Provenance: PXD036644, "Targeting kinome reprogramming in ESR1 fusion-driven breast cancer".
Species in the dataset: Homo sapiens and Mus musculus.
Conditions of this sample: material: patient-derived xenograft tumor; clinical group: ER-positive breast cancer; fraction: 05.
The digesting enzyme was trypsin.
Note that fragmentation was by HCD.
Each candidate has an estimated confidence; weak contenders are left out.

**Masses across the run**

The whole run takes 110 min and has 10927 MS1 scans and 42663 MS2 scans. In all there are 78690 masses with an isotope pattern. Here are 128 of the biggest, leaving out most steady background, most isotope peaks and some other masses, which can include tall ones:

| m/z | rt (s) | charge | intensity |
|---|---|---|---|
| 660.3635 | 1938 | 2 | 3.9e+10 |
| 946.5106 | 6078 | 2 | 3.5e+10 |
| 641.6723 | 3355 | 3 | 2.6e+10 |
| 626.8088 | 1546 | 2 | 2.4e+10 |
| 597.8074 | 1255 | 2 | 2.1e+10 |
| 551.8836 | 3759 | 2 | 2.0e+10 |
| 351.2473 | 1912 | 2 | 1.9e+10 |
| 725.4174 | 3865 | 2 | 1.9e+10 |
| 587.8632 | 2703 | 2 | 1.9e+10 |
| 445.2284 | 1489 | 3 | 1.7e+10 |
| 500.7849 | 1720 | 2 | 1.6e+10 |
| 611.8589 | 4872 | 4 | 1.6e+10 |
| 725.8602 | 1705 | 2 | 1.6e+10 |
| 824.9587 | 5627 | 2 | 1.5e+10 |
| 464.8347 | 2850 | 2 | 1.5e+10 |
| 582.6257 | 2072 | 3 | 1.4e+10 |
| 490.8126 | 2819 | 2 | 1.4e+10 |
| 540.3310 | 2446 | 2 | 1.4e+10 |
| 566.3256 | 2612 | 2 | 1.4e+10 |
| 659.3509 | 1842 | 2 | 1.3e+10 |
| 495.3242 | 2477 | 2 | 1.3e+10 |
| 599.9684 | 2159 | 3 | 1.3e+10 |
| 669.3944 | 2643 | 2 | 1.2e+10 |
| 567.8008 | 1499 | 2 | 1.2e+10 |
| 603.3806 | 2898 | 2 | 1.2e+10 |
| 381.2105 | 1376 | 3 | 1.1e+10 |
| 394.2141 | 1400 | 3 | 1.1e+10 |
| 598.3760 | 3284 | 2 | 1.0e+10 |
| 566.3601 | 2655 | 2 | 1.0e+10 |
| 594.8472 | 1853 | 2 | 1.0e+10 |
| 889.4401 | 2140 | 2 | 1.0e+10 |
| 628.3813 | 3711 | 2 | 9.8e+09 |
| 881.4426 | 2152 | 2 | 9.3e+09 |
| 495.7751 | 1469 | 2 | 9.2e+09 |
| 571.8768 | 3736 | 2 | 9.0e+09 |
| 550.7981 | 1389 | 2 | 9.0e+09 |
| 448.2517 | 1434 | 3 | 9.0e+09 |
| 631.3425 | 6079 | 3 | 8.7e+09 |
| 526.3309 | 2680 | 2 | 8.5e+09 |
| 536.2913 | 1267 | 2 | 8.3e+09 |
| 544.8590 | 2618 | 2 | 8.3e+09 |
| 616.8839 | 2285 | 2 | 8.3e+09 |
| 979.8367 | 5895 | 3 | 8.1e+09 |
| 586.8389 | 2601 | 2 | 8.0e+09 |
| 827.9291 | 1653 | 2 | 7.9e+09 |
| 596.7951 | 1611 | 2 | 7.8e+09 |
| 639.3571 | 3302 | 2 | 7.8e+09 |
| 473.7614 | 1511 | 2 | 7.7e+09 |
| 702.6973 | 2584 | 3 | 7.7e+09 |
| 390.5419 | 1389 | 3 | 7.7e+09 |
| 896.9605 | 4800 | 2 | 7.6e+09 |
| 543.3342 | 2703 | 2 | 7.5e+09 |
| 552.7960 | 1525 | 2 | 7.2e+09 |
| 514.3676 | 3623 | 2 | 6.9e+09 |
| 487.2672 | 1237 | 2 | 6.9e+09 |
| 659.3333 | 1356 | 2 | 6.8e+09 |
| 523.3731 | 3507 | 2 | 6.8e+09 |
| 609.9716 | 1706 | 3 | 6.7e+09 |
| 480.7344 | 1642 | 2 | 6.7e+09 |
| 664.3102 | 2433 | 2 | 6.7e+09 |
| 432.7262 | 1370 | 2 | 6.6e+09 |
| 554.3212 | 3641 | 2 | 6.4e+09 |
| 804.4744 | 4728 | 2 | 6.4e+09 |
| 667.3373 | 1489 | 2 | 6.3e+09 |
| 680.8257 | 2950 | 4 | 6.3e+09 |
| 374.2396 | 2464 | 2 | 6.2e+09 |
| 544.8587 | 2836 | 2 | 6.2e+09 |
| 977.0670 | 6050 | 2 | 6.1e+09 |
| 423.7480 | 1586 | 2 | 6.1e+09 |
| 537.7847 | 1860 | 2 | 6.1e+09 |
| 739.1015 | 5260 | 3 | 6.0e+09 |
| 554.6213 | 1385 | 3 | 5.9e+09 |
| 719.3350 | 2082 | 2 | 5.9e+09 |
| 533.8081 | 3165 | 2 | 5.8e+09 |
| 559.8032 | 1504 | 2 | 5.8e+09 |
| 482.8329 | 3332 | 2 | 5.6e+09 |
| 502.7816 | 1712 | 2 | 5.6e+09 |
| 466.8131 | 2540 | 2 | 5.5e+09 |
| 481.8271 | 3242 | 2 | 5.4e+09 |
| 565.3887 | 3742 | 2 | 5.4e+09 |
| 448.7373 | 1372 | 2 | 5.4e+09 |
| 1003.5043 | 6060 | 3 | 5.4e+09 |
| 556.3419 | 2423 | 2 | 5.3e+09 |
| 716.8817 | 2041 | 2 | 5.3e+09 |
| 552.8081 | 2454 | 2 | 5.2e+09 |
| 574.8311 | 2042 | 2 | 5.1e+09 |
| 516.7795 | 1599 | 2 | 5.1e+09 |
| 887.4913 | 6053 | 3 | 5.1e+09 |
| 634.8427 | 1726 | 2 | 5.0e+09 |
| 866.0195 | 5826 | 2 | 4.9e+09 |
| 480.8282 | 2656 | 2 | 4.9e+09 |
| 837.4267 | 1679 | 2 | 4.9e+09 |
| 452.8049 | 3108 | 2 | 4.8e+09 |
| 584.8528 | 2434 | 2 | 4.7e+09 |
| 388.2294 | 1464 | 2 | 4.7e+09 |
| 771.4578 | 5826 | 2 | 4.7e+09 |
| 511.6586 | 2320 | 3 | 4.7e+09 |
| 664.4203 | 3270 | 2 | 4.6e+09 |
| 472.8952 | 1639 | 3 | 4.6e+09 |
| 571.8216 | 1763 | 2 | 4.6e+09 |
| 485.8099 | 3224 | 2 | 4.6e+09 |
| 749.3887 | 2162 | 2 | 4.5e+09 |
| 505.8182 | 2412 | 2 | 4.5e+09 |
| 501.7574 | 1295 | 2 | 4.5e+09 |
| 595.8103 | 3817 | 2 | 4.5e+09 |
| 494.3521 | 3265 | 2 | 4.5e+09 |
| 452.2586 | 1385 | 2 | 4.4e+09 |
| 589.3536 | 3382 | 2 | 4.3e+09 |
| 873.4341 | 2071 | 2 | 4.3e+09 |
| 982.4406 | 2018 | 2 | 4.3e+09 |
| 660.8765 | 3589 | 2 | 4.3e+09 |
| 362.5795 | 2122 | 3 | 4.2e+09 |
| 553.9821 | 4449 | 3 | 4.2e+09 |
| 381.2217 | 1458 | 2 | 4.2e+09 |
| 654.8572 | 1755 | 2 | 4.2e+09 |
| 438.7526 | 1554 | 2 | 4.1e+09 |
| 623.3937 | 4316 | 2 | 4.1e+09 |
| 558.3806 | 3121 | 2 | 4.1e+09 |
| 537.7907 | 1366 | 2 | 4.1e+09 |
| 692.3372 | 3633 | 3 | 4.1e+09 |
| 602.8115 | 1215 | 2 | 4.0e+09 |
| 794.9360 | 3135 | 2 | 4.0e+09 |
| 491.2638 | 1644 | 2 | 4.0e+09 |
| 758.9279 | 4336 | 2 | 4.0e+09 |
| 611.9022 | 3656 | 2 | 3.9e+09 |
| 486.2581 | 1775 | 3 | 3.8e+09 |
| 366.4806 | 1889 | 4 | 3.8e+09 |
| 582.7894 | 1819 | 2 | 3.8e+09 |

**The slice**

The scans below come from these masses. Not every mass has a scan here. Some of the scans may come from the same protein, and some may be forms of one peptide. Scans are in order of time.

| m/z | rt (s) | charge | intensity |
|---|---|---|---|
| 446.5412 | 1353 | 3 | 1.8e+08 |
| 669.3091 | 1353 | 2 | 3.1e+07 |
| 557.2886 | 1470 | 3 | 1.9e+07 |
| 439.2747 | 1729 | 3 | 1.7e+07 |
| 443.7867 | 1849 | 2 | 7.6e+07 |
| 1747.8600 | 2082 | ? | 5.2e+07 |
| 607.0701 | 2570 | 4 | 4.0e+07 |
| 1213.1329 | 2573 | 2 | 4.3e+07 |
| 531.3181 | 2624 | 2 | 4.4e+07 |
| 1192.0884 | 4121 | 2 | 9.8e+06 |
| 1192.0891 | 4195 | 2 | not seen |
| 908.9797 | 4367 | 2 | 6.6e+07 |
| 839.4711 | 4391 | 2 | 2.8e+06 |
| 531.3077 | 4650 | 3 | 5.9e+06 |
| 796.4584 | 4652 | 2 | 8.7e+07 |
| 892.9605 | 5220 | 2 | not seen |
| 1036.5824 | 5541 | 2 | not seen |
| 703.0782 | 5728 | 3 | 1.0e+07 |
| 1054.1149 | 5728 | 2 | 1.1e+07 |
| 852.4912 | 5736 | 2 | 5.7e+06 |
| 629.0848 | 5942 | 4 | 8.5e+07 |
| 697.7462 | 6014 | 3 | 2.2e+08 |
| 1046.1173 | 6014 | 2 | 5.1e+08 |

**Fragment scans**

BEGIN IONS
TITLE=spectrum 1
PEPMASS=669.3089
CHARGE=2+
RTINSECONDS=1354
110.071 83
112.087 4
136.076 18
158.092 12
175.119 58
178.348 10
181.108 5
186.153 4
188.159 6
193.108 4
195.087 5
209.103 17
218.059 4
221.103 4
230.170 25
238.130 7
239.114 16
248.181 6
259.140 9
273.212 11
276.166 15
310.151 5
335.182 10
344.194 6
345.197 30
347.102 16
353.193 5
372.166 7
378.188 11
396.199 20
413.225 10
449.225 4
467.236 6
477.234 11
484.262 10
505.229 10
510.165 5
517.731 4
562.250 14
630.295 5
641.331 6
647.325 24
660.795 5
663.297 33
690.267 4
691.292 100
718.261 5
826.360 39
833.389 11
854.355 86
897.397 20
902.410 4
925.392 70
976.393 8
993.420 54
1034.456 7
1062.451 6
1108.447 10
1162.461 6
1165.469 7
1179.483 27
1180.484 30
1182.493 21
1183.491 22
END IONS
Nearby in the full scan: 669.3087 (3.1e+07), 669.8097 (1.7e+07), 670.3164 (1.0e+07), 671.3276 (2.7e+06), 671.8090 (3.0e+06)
Sequence: (tmt)-DC(cam)GEYAHTR [0.99]
Peaks accounted for: immonium H 110.07 | immonium R-NH3 112.09 | immonium Y 136.08 | y1-NH3 158.09 | y1 175.12 | internal AH-CO 181.11 | internal AH 209.10 | internal C(cam)G 218.06 | internal HT-H2O 221.10 | tag ion 230.17 | internal HT 239.11 | y2-NH3 259.14 | y2 276.17 | internal AHT 310.15 | b1 345.20 | internal C(cam)GE 347.10 | internal YAH 372.17 | y3-NH3 396.20 | y3 413.23 | y4-NH3 467.24 | a2 477.23 | y4 484.26 | b2 505.23 | internal C(cam)GEY 510.17 | b3 562.25 | y5-NH3 630.30 | y5 647.33 | precursor-NH3^2 660.80 | a4 663.30 | b4 691.29 | a5 826.36 | y7 833.39 | b5 854.36 | a6 897.40 | b6 925.39 | y8-NH3 976.39 | y8 993.42 | a7 1034.46 | b7 1062.45

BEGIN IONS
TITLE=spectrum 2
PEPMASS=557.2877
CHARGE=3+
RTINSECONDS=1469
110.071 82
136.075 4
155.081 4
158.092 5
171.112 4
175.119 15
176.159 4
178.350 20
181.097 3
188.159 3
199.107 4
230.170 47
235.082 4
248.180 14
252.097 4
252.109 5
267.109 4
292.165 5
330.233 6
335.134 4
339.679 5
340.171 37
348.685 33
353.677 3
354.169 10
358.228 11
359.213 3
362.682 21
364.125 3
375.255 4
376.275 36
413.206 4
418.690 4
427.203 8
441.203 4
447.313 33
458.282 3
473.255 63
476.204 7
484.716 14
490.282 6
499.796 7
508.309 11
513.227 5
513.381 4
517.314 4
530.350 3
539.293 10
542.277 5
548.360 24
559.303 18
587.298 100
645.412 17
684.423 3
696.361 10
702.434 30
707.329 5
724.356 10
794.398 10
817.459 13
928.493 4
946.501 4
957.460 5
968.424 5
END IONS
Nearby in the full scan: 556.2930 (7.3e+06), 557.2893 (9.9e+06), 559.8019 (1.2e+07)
Sequence: (tmt)-QDNHEDGPTAK(tmt) [0.99]
Peaks accounted for: immonium H 110.07 | internal GP 155.08 | internal PT-CO 171.11 | internal PT-H2O 181.10 | internal PT 199.11 | tag ion 230.17 | internal NH 252.11 | internal HE 267.11 | a1 330.23 | b4-H2O^2 353.68 | b4-NH3^2 354.17 | b1 358.23 | b4^2 362.68 | y1 376.28 | b5-NH3^2 418.69 | b5^2 427.20 | y2 447.31 | b2 473.26 | b6-NH3^2 476.20 | b6^2 484.72 | b7^2 513.23 | y3-H2O 530.35 | y3 548.36 | a3 559.30 | b3 587.30 | y4 645.41 | y5-H2O 684.42 | a4 696.36 | y5 702.43 | b4-NH3 707.33 | b4 724.36 | y6 817.46 | y7-H2O 928.49 | y7 946.50 | b6 968.42

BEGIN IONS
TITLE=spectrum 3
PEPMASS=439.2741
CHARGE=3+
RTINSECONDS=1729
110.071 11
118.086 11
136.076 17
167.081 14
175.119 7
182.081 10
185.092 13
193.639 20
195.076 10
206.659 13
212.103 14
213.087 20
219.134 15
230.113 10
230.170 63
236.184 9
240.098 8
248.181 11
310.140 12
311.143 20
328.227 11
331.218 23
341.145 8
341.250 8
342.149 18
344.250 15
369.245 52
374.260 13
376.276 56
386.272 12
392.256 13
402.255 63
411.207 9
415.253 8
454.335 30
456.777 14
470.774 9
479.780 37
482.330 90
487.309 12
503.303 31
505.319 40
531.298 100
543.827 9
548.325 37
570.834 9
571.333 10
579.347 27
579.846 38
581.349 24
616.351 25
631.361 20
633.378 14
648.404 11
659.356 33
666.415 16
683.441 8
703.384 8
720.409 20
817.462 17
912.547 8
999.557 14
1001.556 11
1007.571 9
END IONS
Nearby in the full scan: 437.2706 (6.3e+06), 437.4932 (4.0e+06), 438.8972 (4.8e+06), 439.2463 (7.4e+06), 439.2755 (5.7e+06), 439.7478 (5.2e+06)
Sequence: (tmt)-RLPSQEK(tmt) [0.99]
Peaks accounted for: b1^2 193.64 | tag ion 230.17 | y1 376.28 | b1 386.27 | b6^2 470.77 | b2-NH3 482.33 | y2-H2O 487.31 | y2 505.32 | y3-NH3 616.35 | y3 633.38 | b4-NH3 666.42 | b4 683.44 | y4-NH3 703.38 | y4 720.41 | y5 817.46

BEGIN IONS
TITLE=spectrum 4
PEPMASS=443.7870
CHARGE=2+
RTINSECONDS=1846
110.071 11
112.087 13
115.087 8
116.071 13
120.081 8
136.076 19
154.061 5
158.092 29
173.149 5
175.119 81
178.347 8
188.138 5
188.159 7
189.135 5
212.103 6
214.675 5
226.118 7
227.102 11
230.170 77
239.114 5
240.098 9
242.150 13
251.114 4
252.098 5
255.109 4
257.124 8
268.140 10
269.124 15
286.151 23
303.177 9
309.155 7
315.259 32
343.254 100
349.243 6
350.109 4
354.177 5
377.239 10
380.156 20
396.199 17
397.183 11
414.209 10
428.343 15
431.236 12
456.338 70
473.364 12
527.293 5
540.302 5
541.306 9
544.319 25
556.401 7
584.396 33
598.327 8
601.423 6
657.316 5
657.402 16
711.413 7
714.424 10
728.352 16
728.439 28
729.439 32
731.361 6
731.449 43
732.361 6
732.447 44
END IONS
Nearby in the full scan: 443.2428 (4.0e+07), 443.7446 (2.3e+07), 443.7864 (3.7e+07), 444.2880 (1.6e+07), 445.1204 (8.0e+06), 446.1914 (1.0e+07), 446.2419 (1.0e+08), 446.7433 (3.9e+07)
Sequence: (tmt)-ILGAGAR [0.70]; alternatively (tmt)-LLGAGAR [0.10]
Peaks accounted for (first sequence): immonium R-NH3 112.09 | y1-NH3 158.09 | y1 175.12 | tag ion 230.17 | internal LGA 242.15 | internal GAGA 257.12 | y3-NH3 286.15 | y3 303.18 | a1 315.26 | b1 343.25 | y5-NH3 414.21 | a2 428.34 | y5 431.24 | b2 456.34 | y6-NH3 527.29 | y6 544.32 | a4 556.40 | b4 584.40

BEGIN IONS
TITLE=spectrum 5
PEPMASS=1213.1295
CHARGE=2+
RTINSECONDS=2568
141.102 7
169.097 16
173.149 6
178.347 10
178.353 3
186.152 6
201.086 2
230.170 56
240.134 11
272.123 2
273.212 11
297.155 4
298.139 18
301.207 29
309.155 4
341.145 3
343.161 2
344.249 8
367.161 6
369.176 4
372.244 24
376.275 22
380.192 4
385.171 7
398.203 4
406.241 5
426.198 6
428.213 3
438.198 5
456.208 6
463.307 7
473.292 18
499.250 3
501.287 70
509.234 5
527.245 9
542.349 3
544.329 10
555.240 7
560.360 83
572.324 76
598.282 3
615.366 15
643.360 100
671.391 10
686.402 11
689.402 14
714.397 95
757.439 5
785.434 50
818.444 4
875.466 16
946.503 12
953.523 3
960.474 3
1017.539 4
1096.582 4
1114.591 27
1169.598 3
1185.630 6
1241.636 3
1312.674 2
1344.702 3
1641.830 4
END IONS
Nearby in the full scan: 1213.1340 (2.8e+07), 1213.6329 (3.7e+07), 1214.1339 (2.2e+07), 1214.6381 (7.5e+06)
Sequence: (tmt)-AAEAAAAPAESAAPAAGEEPSK(tmt) [0.99]
Peaks accounted for: internal AP-CO 141.10 | internal AP 169.10 | internal AE 201.09 | tag ion 230.17 | internal AAP 240.13 | internal AEA 272.12 | a1 273.21 | internal PAAG 297.16 | internal PAE 298.14 | b1 301.21 | internal AEAA 343.16 | a2 344.25 | internal APAE 369.18 | b2 372.24 | y1 376.28 | internal PAES 385.17 | internal PAAGE 426.20 | internal PAESA 456.21 | y2 463.31 | a3 473.29 | b3 501.29 | internal PAESAA 527.25 | y3-H2O 542.35 | a4 544.33 | internal PAAGEE 555.24 | y3 560.36 | b4 572.32 | a5 615.37 | b5 643.36 | y4-H2O 671.39 | a6 686.40 | y4 689.40 | b6 714.40 | a7 757.44 | b7 785.43 | y5 818.44 | y6 875.47 | y7 946.50 | b9 953.52 | y8 1017.54 | y9-H2O 1096.58 | y9 1114.59 | b11 1169.60 | y10 1185.63

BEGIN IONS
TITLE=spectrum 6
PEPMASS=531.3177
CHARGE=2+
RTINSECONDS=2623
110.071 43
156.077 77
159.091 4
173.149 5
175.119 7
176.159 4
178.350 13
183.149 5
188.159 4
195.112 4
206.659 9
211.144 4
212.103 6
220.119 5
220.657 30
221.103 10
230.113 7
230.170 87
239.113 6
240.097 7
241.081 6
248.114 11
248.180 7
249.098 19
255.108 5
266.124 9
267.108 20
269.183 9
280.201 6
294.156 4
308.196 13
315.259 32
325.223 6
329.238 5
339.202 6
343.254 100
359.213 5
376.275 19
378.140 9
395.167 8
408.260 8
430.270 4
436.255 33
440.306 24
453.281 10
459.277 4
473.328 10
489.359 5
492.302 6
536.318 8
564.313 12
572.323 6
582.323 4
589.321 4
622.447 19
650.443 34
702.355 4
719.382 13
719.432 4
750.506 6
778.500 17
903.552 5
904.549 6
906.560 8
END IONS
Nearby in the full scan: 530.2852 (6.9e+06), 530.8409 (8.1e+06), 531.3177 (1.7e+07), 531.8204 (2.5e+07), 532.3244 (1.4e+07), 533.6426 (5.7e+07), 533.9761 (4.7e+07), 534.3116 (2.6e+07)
Sequence: (tmt)-LPPIQQH [0.95]
Peaks accounted for: immonium H 110.07 | y1 156.08 | internal PI-CO 183.15 | internal PP 195.11 | internal PI 211.14 | tag ion 230.17 | y2-H2O 266.12 | y2-NH3 267.11 | internal PPI 308.20 | a1 315.26 | internal PIQ 339.20 | b1 343.25 | y3-NH3 395.17 | internal PPIQ 436.26 | b2 440.31 | internal PPIQQ 564.31 | a4 622.45 | b4 650.44 | y6-NH3 702.36 | y6 719.38 | a5 750.51 | b5 778.50 | b6 906.56

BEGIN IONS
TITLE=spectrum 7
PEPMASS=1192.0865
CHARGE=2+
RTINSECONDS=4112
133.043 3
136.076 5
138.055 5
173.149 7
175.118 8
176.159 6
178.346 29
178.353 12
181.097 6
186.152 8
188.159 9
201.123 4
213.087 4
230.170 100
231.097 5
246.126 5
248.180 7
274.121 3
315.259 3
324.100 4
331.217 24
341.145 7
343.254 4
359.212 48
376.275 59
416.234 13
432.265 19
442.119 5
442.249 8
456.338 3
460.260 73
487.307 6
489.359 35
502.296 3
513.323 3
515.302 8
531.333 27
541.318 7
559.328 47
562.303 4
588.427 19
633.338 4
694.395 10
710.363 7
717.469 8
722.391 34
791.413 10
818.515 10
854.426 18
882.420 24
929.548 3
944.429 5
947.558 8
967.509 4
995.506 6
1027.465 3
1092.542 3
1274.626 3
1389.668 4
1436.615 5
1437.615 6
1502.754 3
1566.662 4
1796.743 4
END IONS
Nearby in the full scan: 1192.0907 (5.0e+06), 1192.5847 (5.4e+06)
Sequence: (tmt)-ETVYC(cam)LND(-h2o)DDETEVLK(tmt) [0.30]; alternatively (tmt)-ETVYC(cam)LNDD(-h2o)DETEVLK(tmt) [0.30]; alternatively (tmt)-ETVYC(cam)LNDDD(-h2o)ETEVLK(tmt) [0.30]
Peaks accounted for (first sequence): immonium C(cam) 133.04 | immonium Y 136.08 | internal TV 201.12 | internal ET-H2O 213.09 | tag ion 230.17 | internal ET 231.10 | internal C(cam)L-CO 246.13 | internal C(cam)L 274.12 | internal YC(cam) 324.10 | a1 331.22 | b1 359.21 | y1 376.28 | a2 432.27 | internal ND(-h2o)DD 442.12 | b2-H2O 442.25 | b2 460.26 | y2 489.36 | a3 531.33 | b3-H2O 541.32 | b3 559.33 | y3 588.43 | a4 694.40 | y4 717.47 | b4 722.39 | y5 818.52 | a5 854.43 | b5 882.42 | y6-H2O 929.55 | y6 947.56 | a6 967.51 | b6 995.51 | y9 1274.63 | b10 1436.62 | b10 13C 1437.62

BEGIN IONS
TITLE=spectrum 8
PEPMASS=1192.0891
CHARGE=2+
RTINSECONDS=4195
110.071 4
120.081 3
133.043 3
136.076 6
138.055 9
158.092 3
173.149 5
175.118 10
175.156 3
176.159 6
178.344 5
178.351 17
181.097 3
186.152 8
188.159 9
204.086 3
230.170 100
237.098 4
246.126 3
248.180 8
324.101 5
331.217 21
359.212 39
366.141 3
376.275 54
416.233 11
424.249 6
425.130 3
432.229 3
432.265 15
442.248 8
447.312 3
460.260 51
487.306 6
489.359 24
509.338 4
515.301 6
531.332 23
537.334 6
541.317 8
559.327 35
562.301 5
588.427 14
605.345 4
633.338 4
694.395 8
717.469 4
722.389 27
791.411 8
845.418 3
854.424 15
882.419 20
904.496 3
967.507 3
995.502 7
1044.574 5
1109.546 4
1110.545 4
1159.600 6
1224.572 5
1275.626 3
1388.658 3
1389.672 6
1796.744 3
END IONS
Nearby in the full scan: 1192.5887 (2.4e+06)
Sequence: (tmt)-ETVYC(cam)LNDDD(-h2o)ETEVLK(tmt) [0.60]; alternatively (tmt)-ETVYC(cam)LNDDDET(-h2o)EVLK(tmt) [0.20]
Peaks accounted for (first sequence): immonium C(cam) 133.04 | immonium Y 136.08 | tag ion 230.17 | internal YC(cam) 324.10 | a1 331.22 | b1 359.21 | y1 376.28 | a2 432.27 | b2-H2O 442.25 | b2 460.26 | y2 489.36 | a3 531.33 | b3-H2O 541.32 | b3 559.33 | y3 588.43 | a4 694.40 | y4 717.47 | b4 722.39 | a5 854.42 | b5 882.42 | a6 967.51 | b6 995.50 | y7 1044.57 | b7 1109.55 | b7 13C 1110.55 | y8 1159.60 | b8 1224.57 | y10 1388.66

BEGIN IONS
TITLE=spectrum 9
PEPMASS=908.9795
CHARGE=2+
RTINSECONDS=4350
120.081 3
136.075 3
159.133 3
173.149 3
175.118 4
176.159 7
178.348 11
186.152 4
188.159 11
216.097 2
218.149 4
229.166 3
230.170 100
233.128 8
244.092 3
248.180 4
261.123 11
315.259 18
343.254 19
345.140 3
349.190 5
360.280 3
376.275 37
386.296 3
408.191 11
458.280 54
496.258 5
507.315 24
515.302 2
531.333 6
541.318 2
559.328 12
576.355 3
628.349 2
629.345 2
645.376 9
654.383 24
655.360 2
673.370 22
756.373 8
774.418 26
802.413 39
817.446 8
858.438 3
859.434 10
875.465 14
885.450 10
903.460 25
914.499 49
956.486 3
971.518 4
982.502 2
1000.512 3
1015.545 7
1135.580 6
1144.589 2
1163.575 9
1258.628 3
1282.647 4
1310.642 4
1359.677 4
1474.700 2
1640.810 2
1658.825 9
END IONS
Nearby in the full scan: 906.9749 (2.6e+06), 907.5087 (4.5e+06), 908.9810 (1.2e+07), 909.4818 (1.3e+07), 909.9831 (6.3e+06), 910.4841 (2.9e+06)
Sequence: (tmt)-LDTNETPYFMK(tmt) [0.99]
Peaks accounted for: immonium F 120.08 | immonium Y 136.08 | internal TN 216.10 | tag ion 230.17 | internal PY-CO 233.13 | internal NE 244.09 | internal PY 261.12 | a1 315.26 | b1 343.25 | internal TNE 345.14 | y1 376.28 | internal PYF 408.19 | b2 458.28 | y2 507.32 | a3 531.33 | b3-H2O 541.32 | b3 559.33 | a4 645.38 | y3 654.38 | b4-H2O 655.36 | b4 673.37 | a5 774.42 | b5 802.41 | y4 817.45 | a6 875.47 | b6-H2O 885.45 | b6 903.46 | y5 914.50 | b7-H2O 982.50 | b7 1000.51 | y6 1015.55 | a8 1135.58 | y7 1144.59 | b8 1163.58 | y8 1258.63 | a9 1282.65 | b9 1310.64 | y9 1359.68 | y10 1474.70

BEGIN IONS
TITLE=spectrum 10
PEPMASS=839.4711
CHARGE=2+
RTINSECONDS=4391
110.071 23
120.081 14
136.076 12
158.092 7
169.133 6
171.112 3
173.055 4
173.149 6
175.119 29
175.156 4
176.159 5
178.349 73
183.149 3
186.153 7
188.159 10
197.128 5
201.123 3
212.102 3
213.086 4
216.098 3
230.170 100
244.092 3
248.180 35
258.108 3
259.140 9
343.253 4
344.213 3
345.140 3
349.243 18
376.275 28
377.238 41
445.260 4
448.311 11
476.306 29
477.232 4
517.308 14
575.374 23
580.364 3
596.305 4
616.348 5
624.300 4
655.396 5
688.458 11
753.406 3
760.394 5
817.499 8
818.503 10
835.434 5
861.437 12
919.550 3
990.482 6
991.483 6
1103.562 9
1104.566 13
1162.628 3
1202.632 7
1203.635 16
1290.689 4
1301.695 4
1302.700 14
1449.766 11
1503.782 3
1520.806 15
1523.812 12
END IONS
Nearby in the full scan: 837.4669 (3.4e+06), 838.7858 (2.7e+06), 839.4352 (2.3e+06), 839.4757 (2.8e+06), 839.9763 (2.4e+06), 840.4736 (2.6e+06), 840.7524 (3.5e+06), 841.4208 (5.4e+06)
Sequence: (tmt)-FVVLETGGEAGITR [0.99]
Peaks accounted for: immonium F 120.08 | y1-NH3 158.09 | y1 175.12 | internal TGG 216.10 | tag ion 230.17 | internal GGE 244.09 | internal GEA 258.11 | y2-NH3 259.14 | internal ETGG 345.14 | a1 349.24 | b1 377.24 | a2 448.31 | b2 476.31 | y5 517.31 | b3 575.37 | b4 688.46 | y8 760.39 | b5 817.50 | y9 861.44 | y10 990.48 | y10 13C 991.48 | y11 1103.56 | y12 1202.63 | y13 1301.70

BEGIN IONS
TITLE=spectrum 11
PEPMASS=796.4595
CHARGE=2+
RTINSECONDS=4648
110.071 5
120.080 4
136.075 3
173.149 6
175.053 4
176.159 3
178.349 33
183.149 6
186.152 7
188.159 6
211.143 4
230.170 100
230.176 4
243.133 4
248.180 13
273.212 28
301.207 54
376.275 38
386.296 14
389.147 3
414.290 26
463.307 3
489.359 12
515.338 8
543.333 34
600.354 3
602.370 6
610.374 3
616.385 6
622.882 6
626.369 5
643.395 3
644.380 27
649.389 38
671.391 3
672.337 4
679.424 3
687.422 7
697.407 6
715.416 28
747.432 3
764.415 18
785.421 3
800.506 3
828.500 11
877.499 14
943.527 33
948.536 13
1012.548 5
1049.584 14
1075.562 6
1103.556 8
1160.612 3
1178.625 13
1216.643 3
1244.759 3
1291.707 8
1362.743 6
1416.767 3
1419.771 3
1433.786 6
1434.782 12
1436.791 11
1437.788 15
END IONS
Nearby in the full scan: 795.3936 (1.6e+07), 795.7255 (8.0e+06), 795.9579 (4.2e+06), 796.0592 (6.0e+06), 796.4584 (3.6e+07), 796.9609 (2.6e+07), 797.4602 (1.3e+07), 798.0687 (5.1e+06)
Sequence: (tmt)-AIETALDC(cam)LK(tmt) [0.99]
Peaks accounted for: tag ion 230.17 | internal IE 243.13 | a1 273.21 | b1 301.21 | y1 376.28 | a2 386.30 | internal LDC(cam) 389.15 | b2 414.29 | y2 489.36 | a3 515.34 | b3 543.33 | a4 616.39 | b4-H2O 626.37 | b4 644.38 | y3 649.39 | a5 687.42 | b5-H2O 697.41 | b5 715.42 | y4 764.42 | a6 800.51 | b6 828.50 | y5 877.50 | b7 943.53 | y6 948.54 | y7 1049.58 | a8 1075.56 | b8 1103.56 | y8-H2O 1160.61 | y8 1178.63 | b9 1216.64 | y9 1291.71

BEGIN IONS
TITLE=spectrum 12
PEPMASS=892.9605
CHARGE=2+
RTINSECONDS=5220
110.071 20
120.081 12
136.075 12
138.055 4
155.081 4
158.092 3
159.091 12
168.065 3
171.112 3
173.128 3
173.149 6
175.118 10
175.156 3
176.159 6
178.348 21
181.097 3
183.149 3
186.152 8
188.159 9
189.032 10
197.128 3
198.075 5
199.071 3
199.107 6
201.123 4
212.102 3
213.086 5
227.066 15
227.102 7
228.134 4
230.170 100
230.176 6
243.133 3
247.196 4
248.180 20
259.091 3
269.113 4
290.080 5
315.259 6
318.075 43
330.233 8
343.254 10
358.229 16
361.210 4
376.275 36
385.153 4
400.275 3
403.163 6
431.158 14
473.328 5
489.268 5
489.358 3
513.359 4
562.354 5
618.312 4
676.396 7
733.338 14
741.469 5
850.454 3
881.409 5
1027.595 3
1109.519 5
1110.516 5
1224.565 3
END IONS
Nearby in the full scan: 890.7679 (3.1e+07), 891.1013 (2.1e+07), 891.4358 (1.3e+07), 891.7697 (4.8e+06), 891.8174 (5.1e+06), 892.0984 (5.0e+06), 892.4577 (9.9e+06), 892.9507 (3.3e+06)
Sequence: (tmt)-QMEDFLDNWK(tmt) selected as M+1 [0.99]
Peaks accounted for: immonium F 120.08 | immonium W 159.09 | tag ion 230.17 | a1 330.23 | b1 358.23 | y1 376.28 | b2 489.27 | y2 562.35 | b3 618.31 | y3 676.40 | b4 733.34

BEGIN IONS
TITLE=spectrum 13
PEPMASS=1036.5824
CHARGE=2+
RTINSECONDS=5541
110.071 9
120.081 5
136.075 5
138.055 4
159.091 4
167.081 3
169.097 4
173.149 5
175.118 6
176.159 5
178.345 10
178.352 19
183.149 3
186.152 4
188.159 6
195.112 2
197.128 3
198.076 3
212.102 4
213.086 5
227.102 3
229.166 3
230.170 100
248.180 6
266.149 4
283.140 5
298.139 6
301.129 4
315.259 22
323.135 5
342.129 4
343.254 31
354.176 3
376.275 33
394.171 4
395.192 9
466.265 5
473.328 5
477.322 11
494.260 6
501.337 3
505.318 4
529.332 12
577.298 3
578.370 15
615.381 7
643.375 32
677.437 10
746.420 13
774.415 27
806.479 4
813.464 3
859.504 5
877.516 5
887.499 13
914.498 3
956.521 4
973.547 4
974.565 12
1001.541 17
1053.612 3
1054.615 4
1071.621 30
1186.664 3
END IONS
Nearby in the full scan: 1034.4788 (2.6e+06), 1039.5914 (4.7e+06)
Sequence: (tmt)-IWNMLNPPAEVTTK(tmt) [0.99]
Peaks accounted for: immonium W 159.09 | internal PA 169.10 | internal PP 195.11 | internal NP 212.10 | tag ion 230.17 | internal PPA 266.15 | internal PAE 298.14 | internal WN 301.13 | a1 315.26 | b1 343.25 | y1 376.28 | internal PPAE 395.19 | y2 477.32 | internal PPAEV 494.26 | a2 501.34 | b2 529.33 | y3 578.37 | a3 615.38 | b3 643.38 | y4 677.44 | a4 746.42 | b4 774.42 | y5 806.48 | y6-H2O 859.50 | y6 877.52 | b5 887.50 | a6 973.55 | y7 974.57 | b6 1001.54 | y8-H2O 1053.61 | y8 1071.62

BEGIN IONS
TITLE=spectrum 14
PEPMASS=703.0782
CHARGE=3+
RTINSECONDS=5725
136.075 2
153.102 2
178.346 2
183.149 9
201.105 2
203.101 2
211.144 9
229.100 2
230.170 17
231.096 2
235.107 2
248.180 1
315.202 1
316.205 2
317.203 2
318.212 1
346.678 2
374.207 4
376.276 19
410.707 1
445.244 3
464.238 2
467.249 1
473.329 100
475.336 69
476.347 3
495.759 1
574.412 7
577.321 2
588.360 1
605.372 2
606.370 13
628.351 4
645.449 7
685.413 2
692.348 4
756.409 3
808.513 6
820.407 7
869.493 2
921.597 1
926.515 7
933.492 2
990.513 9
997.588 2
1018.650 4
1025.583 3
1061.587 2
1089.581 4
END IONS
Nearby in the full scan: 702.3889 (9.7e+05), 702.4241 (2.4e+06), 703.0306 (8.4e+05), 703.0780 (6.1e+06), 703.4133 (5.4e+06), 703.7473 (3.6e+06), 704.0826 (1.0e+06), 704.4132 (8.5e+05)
Sequence: (tmt)-SM(ox)LDQLGVPLYAVVK(tmt) [0.99]
Peaks accounted for: immonium Y 136.08 | internal PL-CO 183.15 | internal PL 211.14 | tag ion 230.17 | internal YA 235.11 | b1 317.20 | internal PLY 374.21 | y1 376.28 | internal PLYA 445.24 | b2 464.24 | y3 574.41 | b3 577.32 | b4-CH4SO 628.35 | y4 645.45 | b4 692.35 | b5-CH4SO 756.41 | y5 808.51 | b5 820.41 | b6-CH4SO 869.49 | y6 921.60 | b7-CH4SO 926.52 | b6 933.49 | b7 990.51 | y7 1018.65 | b8-CH4SO 1025.58 | a8 1061.59 | b8 1089.58

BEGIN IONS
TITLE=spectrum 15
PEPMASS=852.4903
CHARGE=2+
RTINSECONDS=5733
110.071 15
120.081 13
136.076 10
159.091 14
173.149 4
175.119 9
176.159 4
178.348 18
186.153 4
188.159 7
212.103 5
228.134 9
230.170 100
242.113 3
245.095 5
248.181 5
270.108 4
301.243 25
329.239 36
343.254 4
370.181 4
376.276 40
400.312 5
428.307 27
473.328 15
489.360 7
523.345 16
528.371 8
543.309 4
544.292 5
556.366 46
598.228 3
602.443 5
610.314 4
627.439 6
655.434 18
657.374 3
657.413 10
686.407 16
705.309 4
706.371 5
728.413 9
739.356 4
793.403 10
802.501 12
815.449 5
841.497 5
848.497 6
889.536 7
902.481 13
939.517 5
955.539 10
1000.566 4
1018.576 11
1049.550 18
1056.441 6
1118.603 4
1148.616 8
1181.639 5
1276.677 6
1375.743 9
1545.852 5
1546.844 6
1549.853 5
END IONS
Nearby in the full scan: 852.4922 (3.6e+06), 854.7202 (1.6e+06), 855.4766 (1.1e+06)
Sequence: (tmt)-VVQVFSEYFK(tmt) [0.99]
Peaks accounted for: immonium F 120.08 | immonium Y 136.08 | internal VQ 228.13 | tag ion 230.17 | a1 301.24 | b1 329.24 | y1 376.28 | a2 400.31 | b2 428.31 | y2 523.35 | a3 528.37 | b3 556.37 | a4 627.44 | b4 655.43 | y3 686.41 | b5 802.50 | y4 815.45 | b6 889.54 | y5 902.48 | b7-H2O 1000.57 | b7 1018.58 | y6 1049.55 | y7 1148.62 | b8 1181.64 | y8 1276.68 | y9 1375.74
Another precursor seems to contribute: (tmt)-QGQYSPM(ox)AIEEQVAVIYAGVR, charge 3, m/z 852.11; its peaks: y1 175.12 | b3 543.31 | b4 706.37 | b5 793.40 | y8 848.50

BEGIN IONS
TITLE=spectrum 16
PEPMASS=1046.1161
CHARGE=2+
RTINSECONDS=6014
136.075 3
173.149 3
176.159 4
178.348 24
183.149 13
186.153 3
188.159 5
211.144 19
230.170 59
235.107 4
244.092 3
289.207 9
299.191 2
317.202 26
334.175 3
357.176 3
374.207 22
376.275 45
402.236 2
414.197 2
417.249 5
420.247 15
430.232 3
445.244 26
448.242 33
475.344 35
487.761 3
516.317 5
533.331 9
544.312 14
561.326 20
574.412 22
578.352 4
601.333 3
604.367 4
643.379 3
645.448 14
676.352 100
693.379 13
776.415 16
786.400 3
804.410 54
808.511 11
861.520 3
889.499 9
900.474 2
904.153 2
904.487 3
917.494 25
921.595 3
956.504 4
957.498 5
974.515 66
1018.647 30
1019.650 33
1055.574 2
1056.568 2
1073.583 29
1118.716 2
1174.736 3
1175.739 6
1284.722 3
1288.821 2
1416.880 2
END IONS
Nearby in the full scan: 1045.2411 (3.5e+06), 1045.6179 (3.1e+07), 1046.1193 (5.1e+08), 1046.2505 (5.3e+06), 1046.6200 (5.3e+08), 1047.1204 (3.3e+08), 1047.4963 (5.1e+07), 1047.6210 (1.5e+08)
Relative to scan 14, this peptide measures about 16.00 Da lighter. Shared peaks include that scan's b1, y1, y3, y4, y5, y6 and y7. Moved by the same mass: scan 14's b2 to 448.24, b3 to 561.33, b4 to 676.35, b5 to 804.41, b6 to 917.49.
Sequence: (tmt)-SMLDQLGVPLYAVVK(tmt) [0.99]
Peaks accounted for: immonium Y 136.08 | internal PL-CO 183.15 | internal PL 211.14 | tag ion 230.17 | internal YA 235.11 | internal DQ 244.09 | a1 289.21 | b1 317.20 | internal YAV 334.18 | internal LDQ 357.18 | internal PLY 374.21 | y1 376.28 | internal DQLG 414.20 | a2 420.25 | b2-H2O 430.23 | internal PLYA 445.24 | b2 448.24 | y2 475.34 | a3 533.33 | internal PLYAV 544.31 | b3 561.33 | y3 574.41 | internal PLYAVV 643.38 | y4 645.45 | b4 676.35 | a5 776.42 | b5-H2O 786.40 | b5 804.41 | y5 808.51 | a6 889.50 | b6-NH3 900.47 | b6 917.49 | y6 921.60 | b7-H2O 956.50 | b7-NH3 957.50 | b7 974.52 | y7 1018.65 | y7 13C 1019.65 | b8-H2O 1055.57 | b8-H2O 13C 1056.57 | b8 1073.58 | y9 1174.74

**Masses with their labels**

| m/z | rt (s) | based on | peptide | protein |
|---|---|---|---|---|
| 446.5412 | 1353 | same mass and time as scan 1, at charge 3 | (tmt)-DC(cam)GEYAHTR | MRPS2 |
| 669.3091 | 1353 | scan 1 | (tmt)-DC(cam)GEYAHTR | MRPS2 |
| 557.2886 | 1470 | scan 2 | (tmt)-QDNHEDGPTAK(tmt) | XRCC5 |
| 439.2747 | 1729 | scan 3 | (tmt)-RLPSQEK(tmt) | Rnf213 |
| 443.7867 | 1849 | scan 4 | (tmt)-ILGAGAR (uncertain) | MRPS2 (or a close relative), if the peptide is right |
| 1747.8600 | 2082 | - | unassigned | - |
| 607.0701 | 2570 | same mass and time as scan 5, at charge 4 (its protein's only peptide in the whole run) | (tmt)-AAEAAAAPAESAAPAAGEEPSK(tmt) | BASP1 (rests on one peptide) |
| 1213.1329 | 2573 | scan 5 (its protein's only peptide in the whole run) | (tmt)-AAEAAAAPAESAAPAAGEEPSK(tmt) | BASP1 (rests on one peptide) |
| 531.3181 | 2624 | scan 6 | (tmt)-LPPIQQH | XRCC5 |
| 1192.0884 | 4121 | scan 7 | (tmt)-ETVYC(cam)LND(-h2o)DDETEVLK(tmt) (site uncertain) | XRCC5 |
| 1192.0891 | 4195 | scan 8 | (tmt)-ETVYC(cam)LNDDD(-h2o)ETEVLK(tmt) (uncertain) | XRCC5, if the peptide is right |
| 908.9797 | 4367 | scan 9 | (tmt)-LDTNETPYFMK(tmt) | XRCC5 |
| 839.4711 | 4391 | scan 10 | (tmt)-FVVLETGGEAGITR | ZC3HAV1 |
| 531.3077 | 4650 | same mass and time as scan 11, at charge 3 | (tmt)-AIETALDC(cam)LK(tmt) | TRRAP |
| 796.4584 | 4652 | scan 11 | (tmt)-AIETALDC(cam)LK(tmt) | TRRAP |
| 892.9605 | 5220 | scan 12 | (tmt)-QMEDFLDNWK(tmt) selected as M+1 | Rnf213 |
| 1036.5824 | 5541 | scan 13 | (tmt)-IWNMLNPPAEVTTK(tmt) | XRCC5 |
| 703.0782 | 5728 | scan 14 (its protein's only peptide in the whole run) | (tmt)-SM(ox)LDQLGVPLYAVVK(tmt) | PRXL2A (rests on one peptide) |
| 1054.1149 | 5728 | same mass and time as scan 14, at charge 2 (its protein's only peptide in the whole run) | (tmt)-SM(ox)LDQLGVPLYAVVK(tmt) | PRXL2A (rests on one peptide) |
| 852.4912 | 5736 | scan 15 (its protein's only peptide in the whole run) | (tmt)-VVQVFSEYFK(tmt) | AP1M1 (rests on one peptide) |
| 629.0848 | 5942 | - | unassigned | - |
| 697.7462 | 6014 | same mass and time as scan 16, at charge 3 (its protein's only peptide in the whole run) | (tmt)-SMLDQLGVPLYAVVK(tmt) | PRXL2A (rests on one peptide) |
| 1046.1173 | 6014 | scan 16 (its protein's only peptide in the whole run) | (tmt)-SMLDQLGVPLYAVVK(tmt) | PRXL2A (rests on one peptide) |

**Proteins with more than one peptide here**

- Scans 2, 6, 7, 9 and 13: 5 peptides of X-ray repair cross-complementing protein 5 (XRCC5, P13010). These scans cover residues 292-307, 505-525, 555-565 and 624-634 of its 732 residues. Scan 8 may belong here too.
- Scans 3 and 12: 2 peptides of E3 ubiquitin-protein ligase RNF213 (Rnf213, E9Q555, Mus musculus). These scans cover residues 1103-1109 and 1641-1650 of its 5148 residues.